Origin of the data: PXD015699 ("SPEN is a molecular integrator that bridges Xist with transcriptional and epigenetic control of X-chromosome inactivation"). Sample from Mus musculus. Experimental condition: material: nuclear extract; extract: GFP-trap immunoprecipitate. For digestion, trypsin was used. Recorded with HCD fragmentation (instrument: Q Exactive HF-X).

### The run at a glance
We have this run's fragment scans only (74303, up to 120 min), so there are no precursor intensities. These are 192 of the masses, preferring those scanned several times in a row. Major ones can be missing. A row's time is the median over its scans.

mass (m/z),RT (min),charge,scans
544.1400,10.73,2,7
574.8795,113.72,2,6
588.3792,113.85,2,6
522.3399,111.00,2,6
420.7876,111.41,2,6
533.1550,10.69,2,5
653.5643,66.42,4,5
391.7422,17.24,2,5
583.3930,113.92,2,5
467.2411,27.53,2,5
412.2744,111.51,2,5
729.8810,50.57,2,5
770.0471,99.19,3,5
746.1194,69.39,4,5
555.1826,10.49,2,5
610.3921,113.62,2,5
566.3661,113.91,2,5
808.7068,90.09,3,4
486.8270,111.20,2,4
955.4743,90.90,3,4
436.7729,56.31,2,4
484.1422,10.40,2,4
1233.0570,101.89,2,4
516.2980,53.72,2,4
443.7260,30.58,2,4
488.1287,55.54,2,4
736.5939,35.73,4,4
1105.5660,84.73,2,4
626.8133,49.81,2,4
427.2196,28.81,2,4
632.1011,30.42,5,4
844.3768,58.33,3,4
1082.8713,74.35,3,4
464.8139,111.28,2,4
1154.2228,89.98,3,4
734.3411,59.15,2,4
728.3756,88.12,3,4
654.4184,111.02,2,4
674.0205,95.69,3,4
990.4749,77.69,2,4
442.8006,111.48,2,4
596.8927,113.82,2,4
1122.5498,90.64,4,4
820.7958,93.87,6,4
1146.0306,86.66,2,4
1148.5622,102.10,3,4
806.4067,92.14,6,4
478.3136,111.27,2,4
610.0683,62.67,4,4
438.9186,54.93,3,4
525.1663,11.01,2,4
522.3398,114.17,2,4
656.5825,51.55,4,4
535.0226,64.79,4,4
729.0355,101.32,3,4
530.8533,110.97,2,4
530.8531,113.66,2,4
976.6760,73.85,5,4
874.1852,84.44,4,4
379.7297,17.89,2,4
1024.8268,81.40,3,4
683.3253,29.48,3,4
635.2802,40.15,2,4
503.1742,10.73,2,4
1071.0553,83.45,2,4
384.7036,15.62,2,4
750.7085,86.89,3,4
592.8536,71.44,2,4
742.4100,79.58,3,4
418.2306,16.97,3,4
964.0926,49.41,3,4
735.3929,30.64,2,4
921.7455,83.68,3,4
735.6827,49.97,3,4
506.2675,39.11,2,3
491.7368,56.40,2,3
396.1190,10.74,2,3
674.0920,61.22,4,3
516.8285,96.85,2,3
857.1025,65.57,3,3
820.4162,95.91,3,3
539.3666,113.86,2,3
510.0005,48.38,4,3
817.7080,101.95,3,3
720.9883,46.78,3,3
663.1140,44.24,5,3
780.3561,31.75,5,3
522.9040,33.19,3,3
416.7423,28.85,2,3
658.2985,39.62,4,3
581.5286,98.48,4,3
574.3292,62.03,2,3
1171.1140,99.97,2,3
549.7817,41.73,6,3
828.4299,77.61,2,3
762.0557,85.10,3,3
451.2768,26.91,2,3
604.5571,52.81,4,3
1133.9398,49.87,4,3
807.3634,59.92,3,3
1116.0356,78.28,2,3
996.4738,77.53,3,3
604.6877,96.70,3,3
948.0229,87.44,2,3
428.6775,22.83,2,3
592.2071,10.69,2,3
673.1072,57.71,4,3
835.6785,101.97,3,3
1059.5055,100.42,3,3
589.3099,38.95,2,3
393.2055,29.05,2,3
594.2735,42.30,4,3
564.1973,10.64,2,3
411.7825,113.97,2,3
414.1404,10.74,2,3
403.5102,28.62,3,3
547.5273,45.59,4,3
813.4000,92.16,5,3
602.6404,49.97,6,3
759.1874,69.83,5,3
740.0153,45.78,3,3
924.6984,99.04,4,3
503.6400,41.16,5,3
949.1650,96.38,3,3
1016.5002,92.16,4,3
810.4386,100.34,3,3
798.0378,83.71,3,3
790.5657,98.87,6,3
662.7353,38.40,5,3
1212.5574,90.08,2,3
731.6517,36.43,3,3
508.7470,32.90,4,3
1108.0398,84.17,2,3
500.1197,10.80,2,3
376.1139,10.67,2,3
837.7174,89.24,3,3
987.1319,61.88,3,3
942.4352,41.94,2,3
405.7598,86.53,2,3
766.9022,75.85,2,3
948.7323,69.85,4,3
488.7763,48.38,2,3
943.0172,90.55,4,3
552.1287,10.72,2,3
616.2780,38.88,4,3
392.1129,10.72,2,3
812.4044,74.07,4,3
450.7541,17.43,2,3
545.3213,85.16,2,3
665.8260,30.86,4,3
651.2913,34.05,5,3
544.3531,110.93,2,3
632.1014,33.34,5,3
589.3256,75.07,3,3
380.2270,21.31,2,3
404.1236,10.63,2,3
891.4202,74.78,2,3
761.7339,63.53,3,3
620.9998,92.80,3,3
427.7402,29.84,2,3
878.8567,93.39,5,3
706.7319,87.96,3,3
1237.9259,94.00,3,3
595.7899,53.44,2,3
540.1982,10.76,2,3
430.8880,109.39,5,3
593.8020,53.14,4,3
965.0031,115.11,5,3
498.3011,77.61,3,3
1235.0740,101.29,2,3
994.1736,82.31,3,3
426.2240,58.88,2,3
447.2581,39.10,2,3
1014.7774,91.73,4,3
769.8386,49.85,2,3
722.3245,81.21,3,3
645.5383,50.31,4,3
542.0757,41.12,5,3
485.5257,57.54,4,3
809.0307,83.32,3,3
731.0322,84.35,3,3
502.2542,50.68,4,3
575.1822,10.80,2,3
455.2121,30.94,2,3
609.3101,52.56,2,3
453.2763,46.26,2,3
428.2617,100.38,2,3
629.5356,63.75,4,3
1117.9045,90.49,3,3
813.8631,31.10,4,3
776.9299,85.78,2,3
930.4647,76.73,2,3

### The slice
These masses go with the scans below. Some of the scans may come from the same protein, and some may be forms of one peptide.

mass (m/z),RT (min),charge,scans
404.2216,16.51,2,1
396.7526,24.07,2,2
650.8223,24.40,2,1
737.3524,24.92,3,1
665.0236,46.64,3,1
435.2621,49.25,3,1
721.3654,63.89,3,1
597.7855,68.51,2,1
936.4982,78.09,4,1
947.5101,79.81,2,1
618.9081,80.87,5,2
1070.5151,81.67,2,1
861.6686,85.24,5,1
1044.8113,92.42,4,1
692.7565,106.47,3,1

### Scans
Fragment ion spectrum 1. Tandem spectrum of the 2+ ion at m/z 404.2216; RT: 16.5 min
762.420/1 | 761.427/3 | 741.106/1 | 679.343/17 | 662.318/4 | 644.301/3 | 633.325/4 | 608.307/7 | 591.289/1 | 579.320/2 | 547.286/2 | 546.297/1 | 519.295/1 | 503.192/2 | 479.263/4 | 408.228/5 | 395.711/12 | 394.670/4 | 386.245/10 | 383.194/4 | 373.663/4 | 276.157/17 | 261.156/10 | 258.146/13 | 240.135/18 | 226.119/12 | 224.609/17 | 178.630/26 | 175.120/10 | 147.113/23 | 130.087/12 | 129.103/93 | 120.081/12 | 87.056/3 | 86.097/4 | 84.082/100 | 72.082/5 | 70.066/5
Match: KAEAFNK
Est. probability: 99%
Assignments:
| m/z | ion |
|---|---|
| 84.08 | Imm-K-NH3 |
| 129.10 | y1-H2O |
| 147.11 | y1 |
| 240.14 | y4++ |
| 679.34 | y6 |
| 120.08 | Imm-F |
| 130.09 | y1-NH3 |
| 395.71 | p-NH3++ |
| 261.16 | y2 |
| 608.31 | y5 |
| 408.23 | y3 |
| 479.26 | y4 |
| 383.19 | b4-NH3 |
| 662.32 | y6-NH3 |
| 87.06 | Imm-N |
| 644.30 | b6-NH3 |
| 547.29 | b5 |
| 519.30 | a5 |

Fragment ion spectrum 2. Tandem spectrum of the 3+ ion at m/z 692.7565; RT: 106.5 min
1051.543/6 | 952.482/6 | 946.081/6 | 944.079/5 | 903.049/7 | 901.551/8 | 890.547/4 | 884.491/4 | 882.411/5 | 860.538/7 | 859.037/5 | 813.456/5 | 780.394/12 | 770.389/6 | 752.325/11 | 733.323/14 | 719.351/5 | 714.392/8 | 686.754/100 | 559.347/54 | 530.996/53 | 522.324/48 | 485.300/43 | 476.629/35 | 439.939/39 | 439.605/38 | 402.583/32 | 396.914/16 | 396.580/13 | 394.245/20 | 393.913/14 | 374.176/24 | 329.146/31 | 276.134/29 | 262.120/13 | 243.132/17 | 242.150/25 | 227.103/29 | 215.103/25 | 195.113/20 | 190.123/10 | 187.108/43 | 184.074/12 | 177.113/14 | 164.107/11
Match: unidentified

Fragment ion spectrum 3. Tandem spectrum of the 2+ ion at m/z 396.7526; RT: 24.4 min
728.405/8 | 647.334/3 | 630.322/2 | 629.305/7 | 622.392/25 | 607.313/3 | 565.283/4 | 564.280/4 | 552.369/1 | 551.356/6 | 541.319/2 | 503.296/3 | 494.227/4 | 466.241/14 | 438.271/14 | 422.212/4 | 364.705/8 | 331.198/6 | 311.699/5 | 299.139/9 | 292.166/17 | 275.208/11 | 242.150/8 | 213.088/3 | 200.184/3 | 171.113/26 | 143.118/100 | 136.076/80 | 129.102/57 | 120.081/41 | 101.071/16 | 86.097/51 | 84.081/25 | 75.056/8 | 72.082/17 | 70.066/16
Match: GIAIYKK
Est. probability: 90%
Assignments:
| m/z | ion |
|---|---|
| 143.12 | a2 |
| 136.08 | Imm-Y |
| 129.10 | y1-H2O |
| 86.10 | Imm-L/I |
| 171.11 | b2 |
| 622.39 | y5 |
| 84.08 | Imm-K-NH3 |
| 292.17 | int. YK |
| 438.27 | y3 |
| 275.21 | y2 |
| 242.15 | b3 |
| 551.36 | y4 |
| 311.70 | y5++ |

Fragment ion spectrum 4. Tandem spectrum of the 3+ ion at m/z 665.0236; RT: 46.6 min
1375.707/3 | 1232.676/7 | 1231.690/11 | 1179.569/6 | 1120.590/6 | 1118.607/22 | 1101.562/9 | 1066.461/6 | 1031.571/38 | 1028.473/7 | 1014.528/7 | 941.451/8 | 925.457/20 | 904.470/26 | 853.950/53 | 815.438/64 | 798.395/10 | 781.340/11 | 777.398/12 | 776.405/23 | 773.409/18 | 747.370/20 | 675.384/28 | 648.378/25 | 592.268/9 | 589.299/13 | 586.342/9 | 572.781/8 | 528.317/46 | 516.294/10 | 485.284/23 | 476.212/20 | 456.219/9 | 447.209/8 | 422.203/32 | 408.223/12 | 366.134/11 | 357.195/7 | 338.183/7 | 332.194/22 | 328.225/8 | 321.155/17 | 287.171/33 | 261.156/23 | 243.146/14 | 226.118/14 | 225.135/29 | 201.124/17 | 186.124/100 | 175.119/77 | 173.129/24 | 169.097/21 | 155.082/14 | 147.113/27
Match: GKTPSYQLSPMKFPVANK
Est. probability: 99%
Assignments:
| m/z | ion |
|---|---|
| 186.12 | b2 |
| 853.95 | y15++ |
| 528.32 | y5 |
| 1031.57 | y9 |
| 287.17 | b3 |
| 675.38 | y6 |
| 147.11 | y1 |
| 904.47 | y16++ |
| 173.13 | int. LS-CO |
| 261.16 | y2 |
| 1118.61 | y10 |
| 332.19 | y3 |
| 169.10 | b2-NH3 |
| 476.21 | int. PSYQ |
| 201.12 | int. LS |
| 243.15 | y2-H2O |
| 589.30 | int. PSYQL |
| 1231.69 | y11 |
| 516.29 | y9++ |
| 357.20 | int. PMK |

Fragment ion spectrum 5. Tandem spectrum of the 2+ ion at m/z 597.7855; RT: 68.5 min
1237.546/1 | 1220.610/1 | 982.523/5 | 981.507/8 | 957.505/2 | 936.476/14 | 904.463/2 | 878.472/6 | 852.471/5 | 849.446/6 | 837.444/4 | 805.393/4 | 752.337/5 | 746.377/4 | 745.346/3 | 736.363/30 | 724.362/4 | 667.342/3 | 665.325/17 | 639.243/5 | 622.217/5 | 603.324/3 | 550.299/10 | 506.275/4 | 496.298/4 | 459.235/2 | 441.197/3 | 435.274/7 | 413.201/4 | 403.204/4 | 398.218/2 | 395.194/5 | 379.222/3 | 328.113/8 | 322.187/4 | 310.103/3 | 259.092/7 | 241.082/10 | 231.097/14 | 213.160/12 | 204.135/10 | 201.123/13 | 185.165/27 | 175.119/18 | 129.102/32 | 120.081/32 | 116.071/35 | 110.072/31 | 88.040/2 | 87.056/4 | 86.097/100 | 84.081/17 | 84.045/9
Match: EESLADDLFR
Est. probability: 99%
Assignments:
| m/z | ion |
|---|---|
| 86.10 | Imm-L/I |
| 120.08 | Imm-F |
| 736.36 | y6 |
| 175.12 | y1 |
| 665.33 | y5 |
| 936.48 | y8 |
| 231.10 | a2 |
| 201.12 | int. SL |
| 241.08 | b2-H2O |
| 550.30 | y4 |
| 84.05 | Imm-E-H2O |
| 328.11 | b3-H2O |
| 435.27 | y3 |
| 259.09 | b2 |
| 849.45 | y7 |
| 322.19 | y2 |
| 441.20 | b4-H2O |
| 88.04 | Imm-D |

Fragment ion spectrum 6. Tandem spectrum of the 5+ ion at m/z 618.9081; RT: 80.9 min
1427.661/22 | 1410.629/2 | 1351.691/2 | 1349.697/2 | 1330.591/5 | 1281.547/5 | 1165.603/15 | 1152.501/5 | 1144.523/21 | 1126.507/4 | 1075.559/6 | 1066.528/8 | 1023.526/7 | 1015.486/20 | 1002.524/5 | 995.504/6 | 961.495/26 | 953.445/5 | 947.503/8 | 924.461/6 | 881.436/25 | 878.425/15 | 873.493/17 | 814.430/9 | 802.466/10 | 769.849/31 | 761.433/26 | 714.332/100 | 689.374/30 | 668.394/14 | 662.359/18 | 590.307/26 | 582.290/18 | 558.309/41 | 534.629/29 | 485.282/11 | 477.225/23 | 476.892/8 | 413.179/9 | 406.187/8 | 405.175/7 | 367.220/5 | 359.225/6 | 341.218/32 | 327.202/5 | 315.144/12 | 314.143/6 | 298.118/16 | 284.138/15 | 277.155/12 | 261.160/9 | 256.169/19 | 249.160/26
Match: ALAAFDPHKADLVWQPWEHLESSWEK
Est. probability: 90%
Assignments:
| m/z | ion |
|---|---|
| 714.33 | y11++ |
| 769.85 | y12-NH3++ |
| 1427.66 | y11 |
| 1144.52 | y9 |
| 1015.49 | y8 |
| 256.17 | b3 |
| 662.36 | int. PHKADL |
| 878.43 | y7 |
| 413.18 | int. PWE |
| 405.18 | int. AAFD |
| 327.20 | b4 |
| 1330.59 | y10 |
| 1126.51 | y9-H2O |
| 1410.63 | y11-NH3 |

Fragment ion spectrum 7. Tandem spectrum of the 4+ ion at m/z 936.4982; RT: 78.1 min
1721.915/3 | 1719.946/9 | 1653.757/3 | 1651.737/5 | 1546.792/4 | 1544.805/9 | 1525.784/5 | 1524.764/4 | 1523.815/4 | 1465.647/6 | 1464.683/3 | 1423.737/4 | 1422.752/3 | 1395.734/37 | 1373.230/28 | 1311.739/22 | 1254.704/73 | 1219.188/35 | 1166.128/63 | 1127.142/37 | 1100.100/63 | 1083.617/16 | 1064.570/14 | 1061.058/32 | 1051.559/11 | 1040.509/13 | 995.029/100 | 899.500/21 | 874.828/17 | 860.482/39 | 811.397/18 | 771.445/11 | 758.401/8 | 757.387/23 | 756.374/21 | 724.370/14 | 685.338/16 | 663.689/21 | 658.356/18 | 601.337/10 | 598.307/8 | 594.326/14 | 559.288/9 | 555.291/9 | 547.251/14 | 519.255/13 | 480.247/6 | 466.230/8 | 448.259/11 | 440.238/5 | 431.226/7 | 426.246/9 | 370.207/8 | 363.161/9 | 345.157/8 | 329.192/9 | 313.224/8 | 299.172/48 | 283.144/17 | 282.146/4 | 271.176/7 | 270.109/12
Match: VAAVGPYIQVPSTGGFPLPGDPVKPQSLTIASSAAHGR
Est. probability: 90%
Assignments:
| m/z | ion |
|---|---|
| 995.03 | y20++ |
| 1100.10 | y22++ |
| 1166.13 | b24-NH3++ |
| 299.17 | int. AAVG |
| 860.48 | y17++ |
| 1395.73 | y14 |
| 1373.23 | y28++ |
| 663.69 | y20+++ |
| 756.37 | y8 |
| 899.50 | b9 |
| 658.36 | b7 |
| 685.34 | y7 |
| 547.25 | int. PSTGGF |
| 594.33 | int. PGDPVK |
| 270.11 | int. PGD |
| 1051.56 | y21++ |
| 771.45 | b8 |
| 601.34 | int. PYIQV |
| 1544.81 | b16 |
| 1719.95 | y17 |
| 598.31 | y6 |
| 466.23 | int. PGDPV |
| 431.23 | int. GPYI |
| 480.25 | int. PLPGD |
| 440.24 | y4 |
| 1523.82 | y15 |
| 1422.75 | y29++ |

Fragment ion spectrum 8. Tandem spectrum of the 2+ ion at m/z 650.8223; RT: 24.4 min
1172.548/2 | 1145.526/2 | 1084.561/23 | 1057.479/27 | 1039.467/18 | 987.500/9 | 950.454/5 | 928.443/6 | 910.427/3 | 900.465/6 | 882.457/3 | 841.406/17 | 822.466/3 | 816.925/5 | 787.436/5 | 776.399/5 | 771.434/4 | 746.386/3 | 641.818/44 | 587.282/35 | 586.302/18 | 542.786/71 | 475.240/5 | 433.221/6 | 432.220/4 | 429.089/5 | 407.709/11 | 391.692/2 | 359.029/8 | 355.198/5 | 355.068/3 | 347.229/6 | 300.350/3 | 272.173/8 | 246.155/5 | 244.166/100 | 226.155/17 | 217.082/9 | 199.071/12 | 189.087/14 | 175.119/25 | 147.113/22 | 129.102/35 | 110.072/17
Match: ESPSEERLEPK
Est. probability: 99%
Assignments:
| m/z | ion |
|---|---|
| 244.17 | y2 |
| 542.79 | y9++ |
| 641.82 | p-H2O++ |
| 129.10 | y1-H2O |
| 1057.48 | b9 |
| 1084.56 | y9 |
| 147.11 | y1 |
| 1039.47 | b9-H2O |
| 586.30 | y10++ |
| 226.16 | y2-H2O |
| 189.09 | a2 |
| 199.07 | b2-H2O |
| 217.08 | b2 |
| 928.44 | b8 |
| 355.20 | y3-H2O |
| 771.43 | y6 |
| 910.43 | b8-H2O |

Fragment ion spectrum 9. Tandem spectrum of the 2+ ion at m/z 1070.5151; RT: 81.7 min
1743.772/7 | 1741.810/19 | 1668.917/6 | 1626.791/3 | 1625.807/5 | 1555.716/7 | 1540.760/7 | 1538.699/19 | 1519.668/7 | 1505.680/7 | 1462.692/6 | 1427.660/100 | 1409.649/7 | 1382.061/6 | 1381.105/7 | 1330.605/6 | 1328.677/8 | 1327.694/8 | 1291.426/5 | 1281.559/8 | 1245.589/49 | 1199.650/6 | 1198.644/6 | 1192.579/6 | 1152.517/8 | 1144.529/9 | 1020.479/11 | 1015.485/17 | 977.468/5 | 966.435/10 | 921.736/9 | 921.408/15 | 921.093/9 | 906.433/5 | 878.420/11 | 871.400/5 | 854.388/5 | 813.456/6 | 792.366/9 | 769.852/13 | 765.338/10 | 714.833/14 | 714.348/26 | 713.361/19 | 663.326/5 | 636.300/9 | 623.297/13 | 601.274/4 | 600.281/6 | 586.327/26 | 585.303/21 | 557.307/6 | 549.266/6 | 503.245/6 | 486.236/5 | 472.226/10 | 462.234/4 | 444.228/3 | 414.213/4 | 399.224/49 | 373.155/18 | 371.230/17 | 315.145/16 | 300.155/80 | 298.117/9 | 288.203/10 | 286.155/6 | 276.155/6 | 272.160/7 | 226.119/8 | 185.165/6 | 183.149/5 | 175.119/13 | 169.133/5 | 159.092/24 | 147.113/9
Relative to scan 6, the neutral mass is about 950.49 Da lighter. Recurring here: that scan's y7, y8, y9, y10 and y11.
Match: ADLVWQPWEHLESSWEK
Est. probability: 99%
Assignments:
| m/z | ion |
|---|---|
| 1427.66 | y11 |
| 300.16 | b3 |
| 399.22 | b4 |
| 159.09 | Imm-W |
| 585.30 | b5 |
| 1741.81 | y13 |
| 713.36 | b6 |
| 1538.70 | y12-NH3 |
| 371.23 | a4 |
| 1015.49 | y8 |
| 315.15 | int. WQ |
| 769.85 | y12-NH3++ |
| 878.42 | y7 |
| 765.34 | y6 |
| 147.11 | y1 |
| 1144.53 | y9 |
| 792.37 | int. PWEHLE |
| 636.30 | y5 |
| 226.12 | int. QP |
| 1409.65 | y11-H2O |
| 1555.72 | y12 |
| 272.16 | a3 |
| 286.16 | int. VW |
| 276.16 | y2 |
| 1330.61 | y10 |
| 549.27 | y4 |
| 557.31 | a5 |
| 663.33 | int. PWEHL |
| 871.40 | y13++ |
| 414.21 | int. VWQ |
| 462.23 | y3 |
| 444.23 | y3-H2O |

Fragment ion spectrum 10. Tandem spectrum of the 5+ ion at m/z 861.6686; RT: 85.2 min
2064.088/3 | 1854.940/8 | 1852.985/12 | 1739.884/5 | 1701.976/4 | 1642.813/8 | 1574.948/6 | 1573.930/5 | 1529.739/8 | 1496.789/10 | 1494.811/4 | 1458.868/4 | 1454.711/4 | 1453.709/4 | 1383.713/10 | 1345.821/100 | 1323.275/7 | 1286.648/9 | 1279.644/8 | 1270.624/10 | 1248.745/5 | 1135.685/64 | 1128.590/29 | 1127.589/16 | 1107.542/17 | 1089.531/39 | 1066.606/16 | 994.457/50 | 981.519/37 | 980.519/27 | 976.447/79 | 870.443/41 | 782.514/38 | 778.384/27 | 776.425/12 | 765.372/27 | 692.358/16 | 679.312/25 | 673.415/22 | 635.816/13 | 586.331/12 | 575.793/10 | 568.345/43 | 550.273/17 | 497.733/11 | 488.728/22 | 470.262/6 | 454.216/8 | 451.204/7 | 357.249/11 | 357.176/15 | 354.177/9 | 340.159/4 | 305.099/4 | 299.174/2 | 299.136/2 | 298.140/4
Match: NAQHVEVESIPLPDMPHAPSNILIQDIPLPGAQPPSILKK
Est. probability: 90%
Assignments:
| m/z | ion |
|---|---|
| 1345.82 | y13 |
| 976.45 | b9-H2O |
| 1135.69 | y11 |
| 994.46 | b9 |
| 568.35 | y11++ |
| 1089.53 | b10-H2O |
| 782.51 | y7 |
| 778.38 | b7 |
| 679.31 | b6 |
| 488.73 | b9-H2O++ |
| 673.42 | y13++ |
| 550.27 | b5 |
| 1107.54 | b10 |
| 1066.61 | y30+++ |
| 357.18 | int. IQD |
| 497.73 | b9++ |
| 354.18 | int. PGAQ |
| 454.22 | b8++ |
| 451.20 | b4 |
| 470.26 | int. LIQD |
| 1573.93 | y15 |
| 1701.98 | y16 |
| 340.16 | b6++ |
| 299.14 | int. PSN |
Likely also present: SKPFAFGNSSATGSLFGFSFNAPLK [z=3] - y3 357.25, y7 776.43, y9 980.52, y10 1127.59

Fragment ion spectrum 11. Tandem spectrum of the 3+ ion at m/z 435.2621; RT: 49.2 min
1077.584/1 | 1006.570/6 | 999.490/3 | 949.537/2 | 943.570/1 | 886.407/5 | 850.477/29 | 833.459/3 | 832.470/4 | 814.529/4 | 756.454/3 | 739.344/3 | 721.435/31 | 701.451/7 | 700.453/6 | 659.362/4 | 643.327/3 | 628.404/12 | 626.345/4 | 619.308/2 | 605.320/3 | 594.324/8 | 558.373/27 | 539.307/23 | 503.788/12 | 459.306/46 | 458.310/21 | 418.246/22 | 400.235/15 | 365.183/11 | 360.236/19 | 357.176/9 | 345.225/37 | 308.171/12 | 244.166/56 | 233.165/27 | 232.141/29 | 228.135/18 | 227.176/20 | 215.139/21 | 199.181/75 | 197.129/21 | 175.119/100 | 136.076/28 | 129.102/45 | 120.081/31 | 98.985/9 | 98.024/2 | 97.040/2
Match: LLAGVEYVVGRK
Est. probability: 99%
Assignments:
| m/z | ion |
|---|---|
| 199.18 | a2 |
| 459.31 | y4 |
| 129.10 | y1-H2O |
| 721.44 | y6 |
| 850.48 | y7 |
| 136.08 | Imm-Y |
| 558.37 | y5 |
| 539.31 | y10++ |
| 227.18 | b2 |
| 360.24 | y3 |
| 228.14 | int. AGV |
| 503.79 | y9++ |
| 357.18 | int. AGVE |
| 1006.57 | y9 |
| 832.47 | y7-H2O |
| 833.46 | y7-NH3 |
Likely also present: IGHIFWENYK [z=3] - b3 308.17, y5 739.34, y6 886.41, y7 999.49

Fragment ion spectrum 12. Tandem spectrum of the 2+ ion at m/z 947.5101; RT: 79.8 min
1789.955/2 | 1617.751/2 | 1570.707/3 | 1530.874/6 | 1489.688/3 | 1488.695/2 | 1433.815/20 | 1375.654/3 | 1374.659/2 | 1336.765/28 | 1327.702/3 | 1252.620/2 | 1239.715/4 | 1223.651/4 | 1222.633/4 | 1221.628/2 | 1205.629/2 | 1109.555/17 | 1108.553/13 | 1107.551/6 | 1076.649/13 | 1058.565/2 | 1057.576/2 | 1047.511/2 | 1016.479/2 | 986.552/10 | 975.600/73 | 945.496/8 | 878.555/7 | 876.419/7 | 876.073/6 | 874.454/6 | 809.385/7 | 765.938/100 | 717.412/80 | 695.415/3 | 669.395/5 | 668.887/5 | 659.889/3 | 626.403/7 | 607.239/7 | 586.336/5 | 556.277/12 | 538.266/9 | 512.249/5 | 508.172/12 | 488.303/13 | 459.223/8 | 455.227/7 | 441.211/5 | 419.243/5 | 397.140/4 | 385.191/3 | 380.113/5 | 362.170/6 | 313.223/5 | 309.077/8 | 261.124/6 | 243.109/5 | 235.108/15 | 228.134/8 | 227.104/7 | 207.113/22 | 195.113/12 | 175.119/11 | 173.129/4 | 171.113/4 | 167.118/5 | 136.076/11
Match: SFEPPPYTPPPILSPVR
Est. probability: 99%
Assignments:
| m/z | ion |
|---|---|
| 765.94 | y14++ |
| 717.41 | y13++ |
| 975.60 | y9 |
| 1336.77 | y12 |
| 207.11 | a2 |
| 1433.82 | y13 |
| 235.11 | b2 |
| 1076.65 | y10 |
| 488.30 | y9++ |
| 195.11 | int. PP |
| 556.28 | int. PPPYT |
| 136.08 | Imm-Y |
| 175.12 | y1 |
| 459.22 | int. PPYT |
| 878.56 | y8 |
| 227.10 | int. EP |
| 455.23 | int. PPPY |
| 261.12 | int. PY |
| 362.17 | int. PYT |
| 1530.87 | y14 |
| 167.12 | int. PP-CO |
| 668.89 | y12++ |
| 1239.72 | y11 |
| 1016.48 | b9 |
| 1789.96 | y16-NH3 |

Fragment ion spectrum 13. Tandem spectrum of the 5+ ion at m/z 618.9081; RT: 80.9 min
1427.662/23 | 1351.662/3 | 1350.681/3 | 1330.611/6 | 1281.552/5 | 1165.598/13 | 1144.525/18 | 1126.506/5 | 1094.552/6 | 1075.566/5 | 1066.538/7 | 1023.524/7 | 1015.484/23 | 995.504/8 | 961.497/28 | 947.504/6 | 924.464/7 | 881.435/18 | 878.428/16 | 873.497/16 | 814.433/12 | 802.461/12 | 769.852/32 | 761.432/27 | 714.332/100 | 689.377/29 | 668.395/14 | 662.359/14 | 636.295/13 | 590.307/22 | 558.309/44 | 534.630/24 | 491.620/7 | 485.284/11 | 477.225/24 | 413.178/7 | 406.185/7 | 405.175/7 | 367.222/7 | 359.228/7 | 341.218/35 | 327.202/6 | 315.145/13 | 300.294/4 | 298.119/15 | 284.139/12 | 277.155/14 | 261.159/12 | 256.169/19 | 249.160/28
Same precursor as scan 6 and at about the same time. The peaks in common include scan 6's b3, b4, y7, y8, y9, y10, y11 and y11++.
Match: ALAAFDPHKADLVWQPWEHLESSWEK
Est. probability: 90%
Assignments:
| m/z | ion |
|---|---|
| 714.33 | y11++ |
| 769.85 | y12-NH3++ |
| 1015.48 | y8 |
| 1427.66 | y11 |
| 256.17 | b3 |
| 1144.53 | y9 |
| 878.43 | y7 |
| 662.36 | int. PHKADL |
| 636.30 | y5 |
| 405.18 | int. AAFD |
| 1330.61 | y10 |
| 327.20 | b4 |
| 1126.51 | y9-H2O |

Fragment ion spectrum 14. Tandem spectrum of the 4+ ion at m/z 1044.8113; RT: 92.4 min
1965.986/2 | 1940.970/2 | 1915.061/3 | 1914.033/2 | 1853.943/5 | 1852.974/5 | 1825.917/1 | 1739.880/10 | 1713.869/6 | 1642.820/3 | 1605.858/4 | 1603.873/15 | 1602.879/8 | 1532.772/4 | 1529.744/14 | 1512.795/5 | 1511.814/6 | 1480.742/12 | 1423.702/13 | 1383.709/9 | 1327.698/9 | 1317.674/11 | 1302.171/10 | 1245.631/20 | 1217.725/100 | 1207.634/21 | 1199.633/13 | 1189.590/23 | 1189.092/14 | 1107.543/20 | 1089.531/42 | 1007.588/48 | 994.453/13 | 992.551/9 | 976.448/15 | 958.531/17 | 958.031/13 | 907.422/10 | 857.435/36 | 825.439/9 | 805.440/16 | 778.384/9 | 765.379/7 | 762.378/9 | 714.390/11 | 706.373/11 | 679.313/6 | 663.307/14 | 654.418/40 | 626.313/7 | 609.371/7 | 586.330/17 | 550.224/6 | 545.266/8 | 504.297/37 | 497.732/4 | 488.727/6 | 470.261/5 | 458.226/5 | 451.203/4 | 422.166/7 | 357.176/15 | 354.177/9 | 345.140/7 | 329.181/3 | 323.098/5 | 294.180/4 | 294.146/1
Against scan 10, this peptide measures about 128.09 Da lighter. Recurring here: scan 10's b4, b6, b7, b9, b9++ and b10. Moved by the same mass, divided by the ion's charge: scan 10's y7 to 654.42 (y6 here), y11 to 1007.59 (y10 here), y11++ to 504.30 (y10++ here), y13 to 1217.73 (y12 here), y13++ to 609.37 (y12++ here).
Match: NAQHVEVESIPLPDMPHAPSNILIQDIPLPGAQPPSILK
Est. probability: 90%
Assignments:
| m/z | ion |
|---|---|
| 1217.73 | y12 |
| 1007.59 | y10 |
| 1089.53 | b10-H2O |
| 654.42 | y6 |
| 504.30 | y10++ |
| 1189.59 | b22++ iso1 |
| 1245.63 | b23++ |
| 1107.54 | b10 |
| 357.18 | int. IQD |
| 976.45 | b9-H2O |
| 1189.09 | b22++ |
| 1529.74 | b14 |
| 994.45 | b9 |
| 1423.70 | b26++ |
| 1317.67 | b12 |
| 1302.17 | b24++ |
| 907.42 | b8 |
| 354.18 | int. PGAQ |
| 778.38 | b7 |
| 545.27 | b10-H2O++ |
| 609.37 | y12++ |
| 765.38 | b14++ |
| 679.31 | b6 |
| 488.73 | b9-H2O++ |
| 470.26 | int. LIQD |
| 497.73 | b9++ |
| 451.20 | b4 |
| 1642.82 | b15-H2O |
| 1965.99 | b18 |

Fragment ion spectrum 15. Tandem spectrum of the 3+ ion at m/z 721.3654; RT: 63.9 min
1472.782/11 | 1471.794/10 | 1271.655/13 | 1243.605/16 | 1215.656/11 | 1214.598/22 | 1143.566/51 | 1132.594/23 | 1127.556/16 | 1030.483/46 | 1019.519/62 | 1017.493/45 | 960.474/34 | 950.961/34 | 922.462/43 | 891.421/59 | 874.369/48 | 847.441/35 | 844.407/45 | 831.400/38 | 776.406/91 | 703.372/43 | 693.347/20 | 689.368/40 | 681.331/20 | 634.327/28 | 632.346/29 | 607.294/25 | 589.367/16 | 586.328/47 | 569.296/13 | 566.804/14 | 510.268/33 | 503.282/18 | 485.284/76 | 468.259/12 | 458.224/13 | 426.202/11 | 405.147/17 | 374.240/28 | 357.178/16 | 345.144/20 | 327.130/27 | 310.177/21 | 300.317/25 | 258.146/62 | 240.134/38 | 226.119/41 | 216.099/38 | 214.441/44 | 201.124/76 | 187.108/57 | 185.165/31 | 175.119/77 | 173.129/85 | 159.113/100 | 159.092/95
Match: KNTELEEWLKQEMEVQK
Est. probability: 99%
Assignments:
| m/z | ion |
|---|---|
| 159.09 | Imm-W |
| 258.15 | y2-NH3 |
| 1019.52 | y8 |
| 891.42 | y7 |
| 1143.57 | b9 |
| 586.33 | b5 |
| 1030.48 | b8 |
| 1017.49 | y16++ |
| 844.41 | b7 |
| 226.12 | b2-NH3 |
| 960.47 | y15++ |
| 510.27 | y8++ |
| 634.33 | y5 |
| 374.24 | y3 |
| 1132.59 | y9 |
| 503.28 | y4 |
| 357.18 | int. EVQ |
| 566.80 | y9++ |
| 1271.66 | b10 |
| 569.30 | b5-NH3 |
| 458.22 | int. NTEL |

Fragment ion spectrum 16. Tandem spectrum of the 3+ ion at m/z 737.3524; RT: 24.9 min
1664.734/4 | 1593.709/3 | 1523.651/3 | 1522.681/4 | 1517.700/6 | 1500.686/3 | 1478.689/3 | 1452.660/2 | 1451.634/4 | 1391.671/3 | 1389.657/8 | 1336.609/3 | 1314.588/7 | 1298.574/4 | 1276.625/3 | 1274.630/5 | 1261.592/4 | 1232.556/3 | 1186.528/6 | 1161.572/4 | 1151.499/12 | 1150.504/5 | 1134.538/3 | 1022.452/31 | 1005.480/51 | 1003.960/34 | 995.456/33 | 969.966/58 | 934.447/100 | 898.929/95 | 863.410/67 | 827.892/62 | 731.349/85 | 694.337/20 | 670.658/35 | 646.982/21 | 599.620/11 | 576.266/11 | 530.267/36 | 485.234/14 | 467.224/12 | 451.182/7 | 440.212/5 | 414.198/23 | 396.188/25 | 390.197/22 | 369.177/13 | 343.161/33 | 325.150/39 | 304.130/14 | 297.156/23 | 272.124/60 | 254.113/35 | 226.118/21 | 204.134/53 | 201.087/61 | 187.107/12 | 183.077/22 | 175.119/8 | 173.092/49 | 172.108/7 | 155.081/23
Match: EAAAAAAHQQALREESGEGEKG
Est. probability: 99%
Assignments:
| m/z | ion |
|---|---|
| 934.45 | y18++ |
| 898.93 | y17++ |
| 731.35 | p-H2O+++ |
| 863.41 | y16++ |
| 827.89 | y15++ |
| 201.09 | b2 |
| 272.12 | b3 |
| 969.97 | y19++ |
| 204.13 | y2 |
| 1005.48 | y20++ |
| 173.09 | a2 |
| 325.15 | b4-H2O |
| 670.66 | y20+++ |
| 254.11 | b3-H2O |
| 1003.96 | b20++ |
| 995.46 | b20-NH3++ |
| 343.16 | b4 |
| 396.19 | b5-H2O |
| 414.20 | b5 |
| 183.08 | b2-H2O |
| 390.20 | y4 |
| 646.98 | y19+++ |
| 694.34 | y21+++ |
| 485.23 | b6 |
| 467.22 | b6-H2O |
| 187.11 | y2-NH3 |
| 576.27 | y6 |
| 1389.66 | y13 |
| 1261.59 | y12 |
| 1500.69 | y14-NH3 |

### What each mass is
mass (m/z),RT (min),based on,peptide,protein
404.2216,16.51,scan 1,KAEAFNK,Mideas
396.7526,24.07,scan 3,GIAIYKK,Mideas
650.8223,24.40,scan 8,ESPSEERLEPK,Mideas
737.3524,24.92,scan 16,EAAAAAAHQQALREESGEGEKG,Mideas
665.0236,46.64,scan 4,GKTPSYQLSPMKFPVANK,Nbn
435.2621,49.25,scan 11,LLAGVEYVVGRK,Nbn
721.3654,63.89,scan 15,KNTELEEWLKQEMEVQK,Nbn
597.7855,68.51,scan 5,EESLADDLFR,Nbn
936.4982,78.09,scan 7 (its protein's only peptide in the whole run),VAAVGPYIQVPSTGGFPLPGDPVKPQSLTIASSAAHGR,Ppp1r13b (rests on one peptide)
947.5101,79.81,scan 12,SFEPPPYTPPPILSPVR,Mideas
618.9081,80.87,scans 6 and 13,ALAAFDPHKADLVWQPWEHLESSWEK,Mideas
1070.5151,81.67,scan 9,ADLVWQPWEHLESSWEK,Mideas
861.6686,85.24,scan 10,NAQHVEVESIPLPDMPHAPSNILIQDIPLPGAQPPSILKK,Wbp11
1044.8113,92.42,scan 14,NAQHVEVESIPLPDMPHAPSNILIQDIPLPGAQPPSILK,Wbp11
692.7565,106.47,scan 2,unknown,-

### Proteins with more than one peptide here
- Scans 1, 3, 6, 8, 9, 12, 13 and 16: 7 peptides of Mitotic deacetylase associated SANT domain protein (Mideas, E9Q2I4). These scans cover residues 640-656, 732-757, 836-842, 914-924, 1016-1022 and 1068-1089 of its 1089 residues.
- Scans 4, 5, 11 and 15: 4 peptides of Nibrin (Nbn, Q9R207). These scans cover residues 18-29, 425-442, 713-729 and 734-743 of its 751 residues.
- Scans 10 and 14: 2 peptides of WW domain-binding protein 11 (Wbp11, Q923D5). These scans cover residues 130-169 of its 641 residues.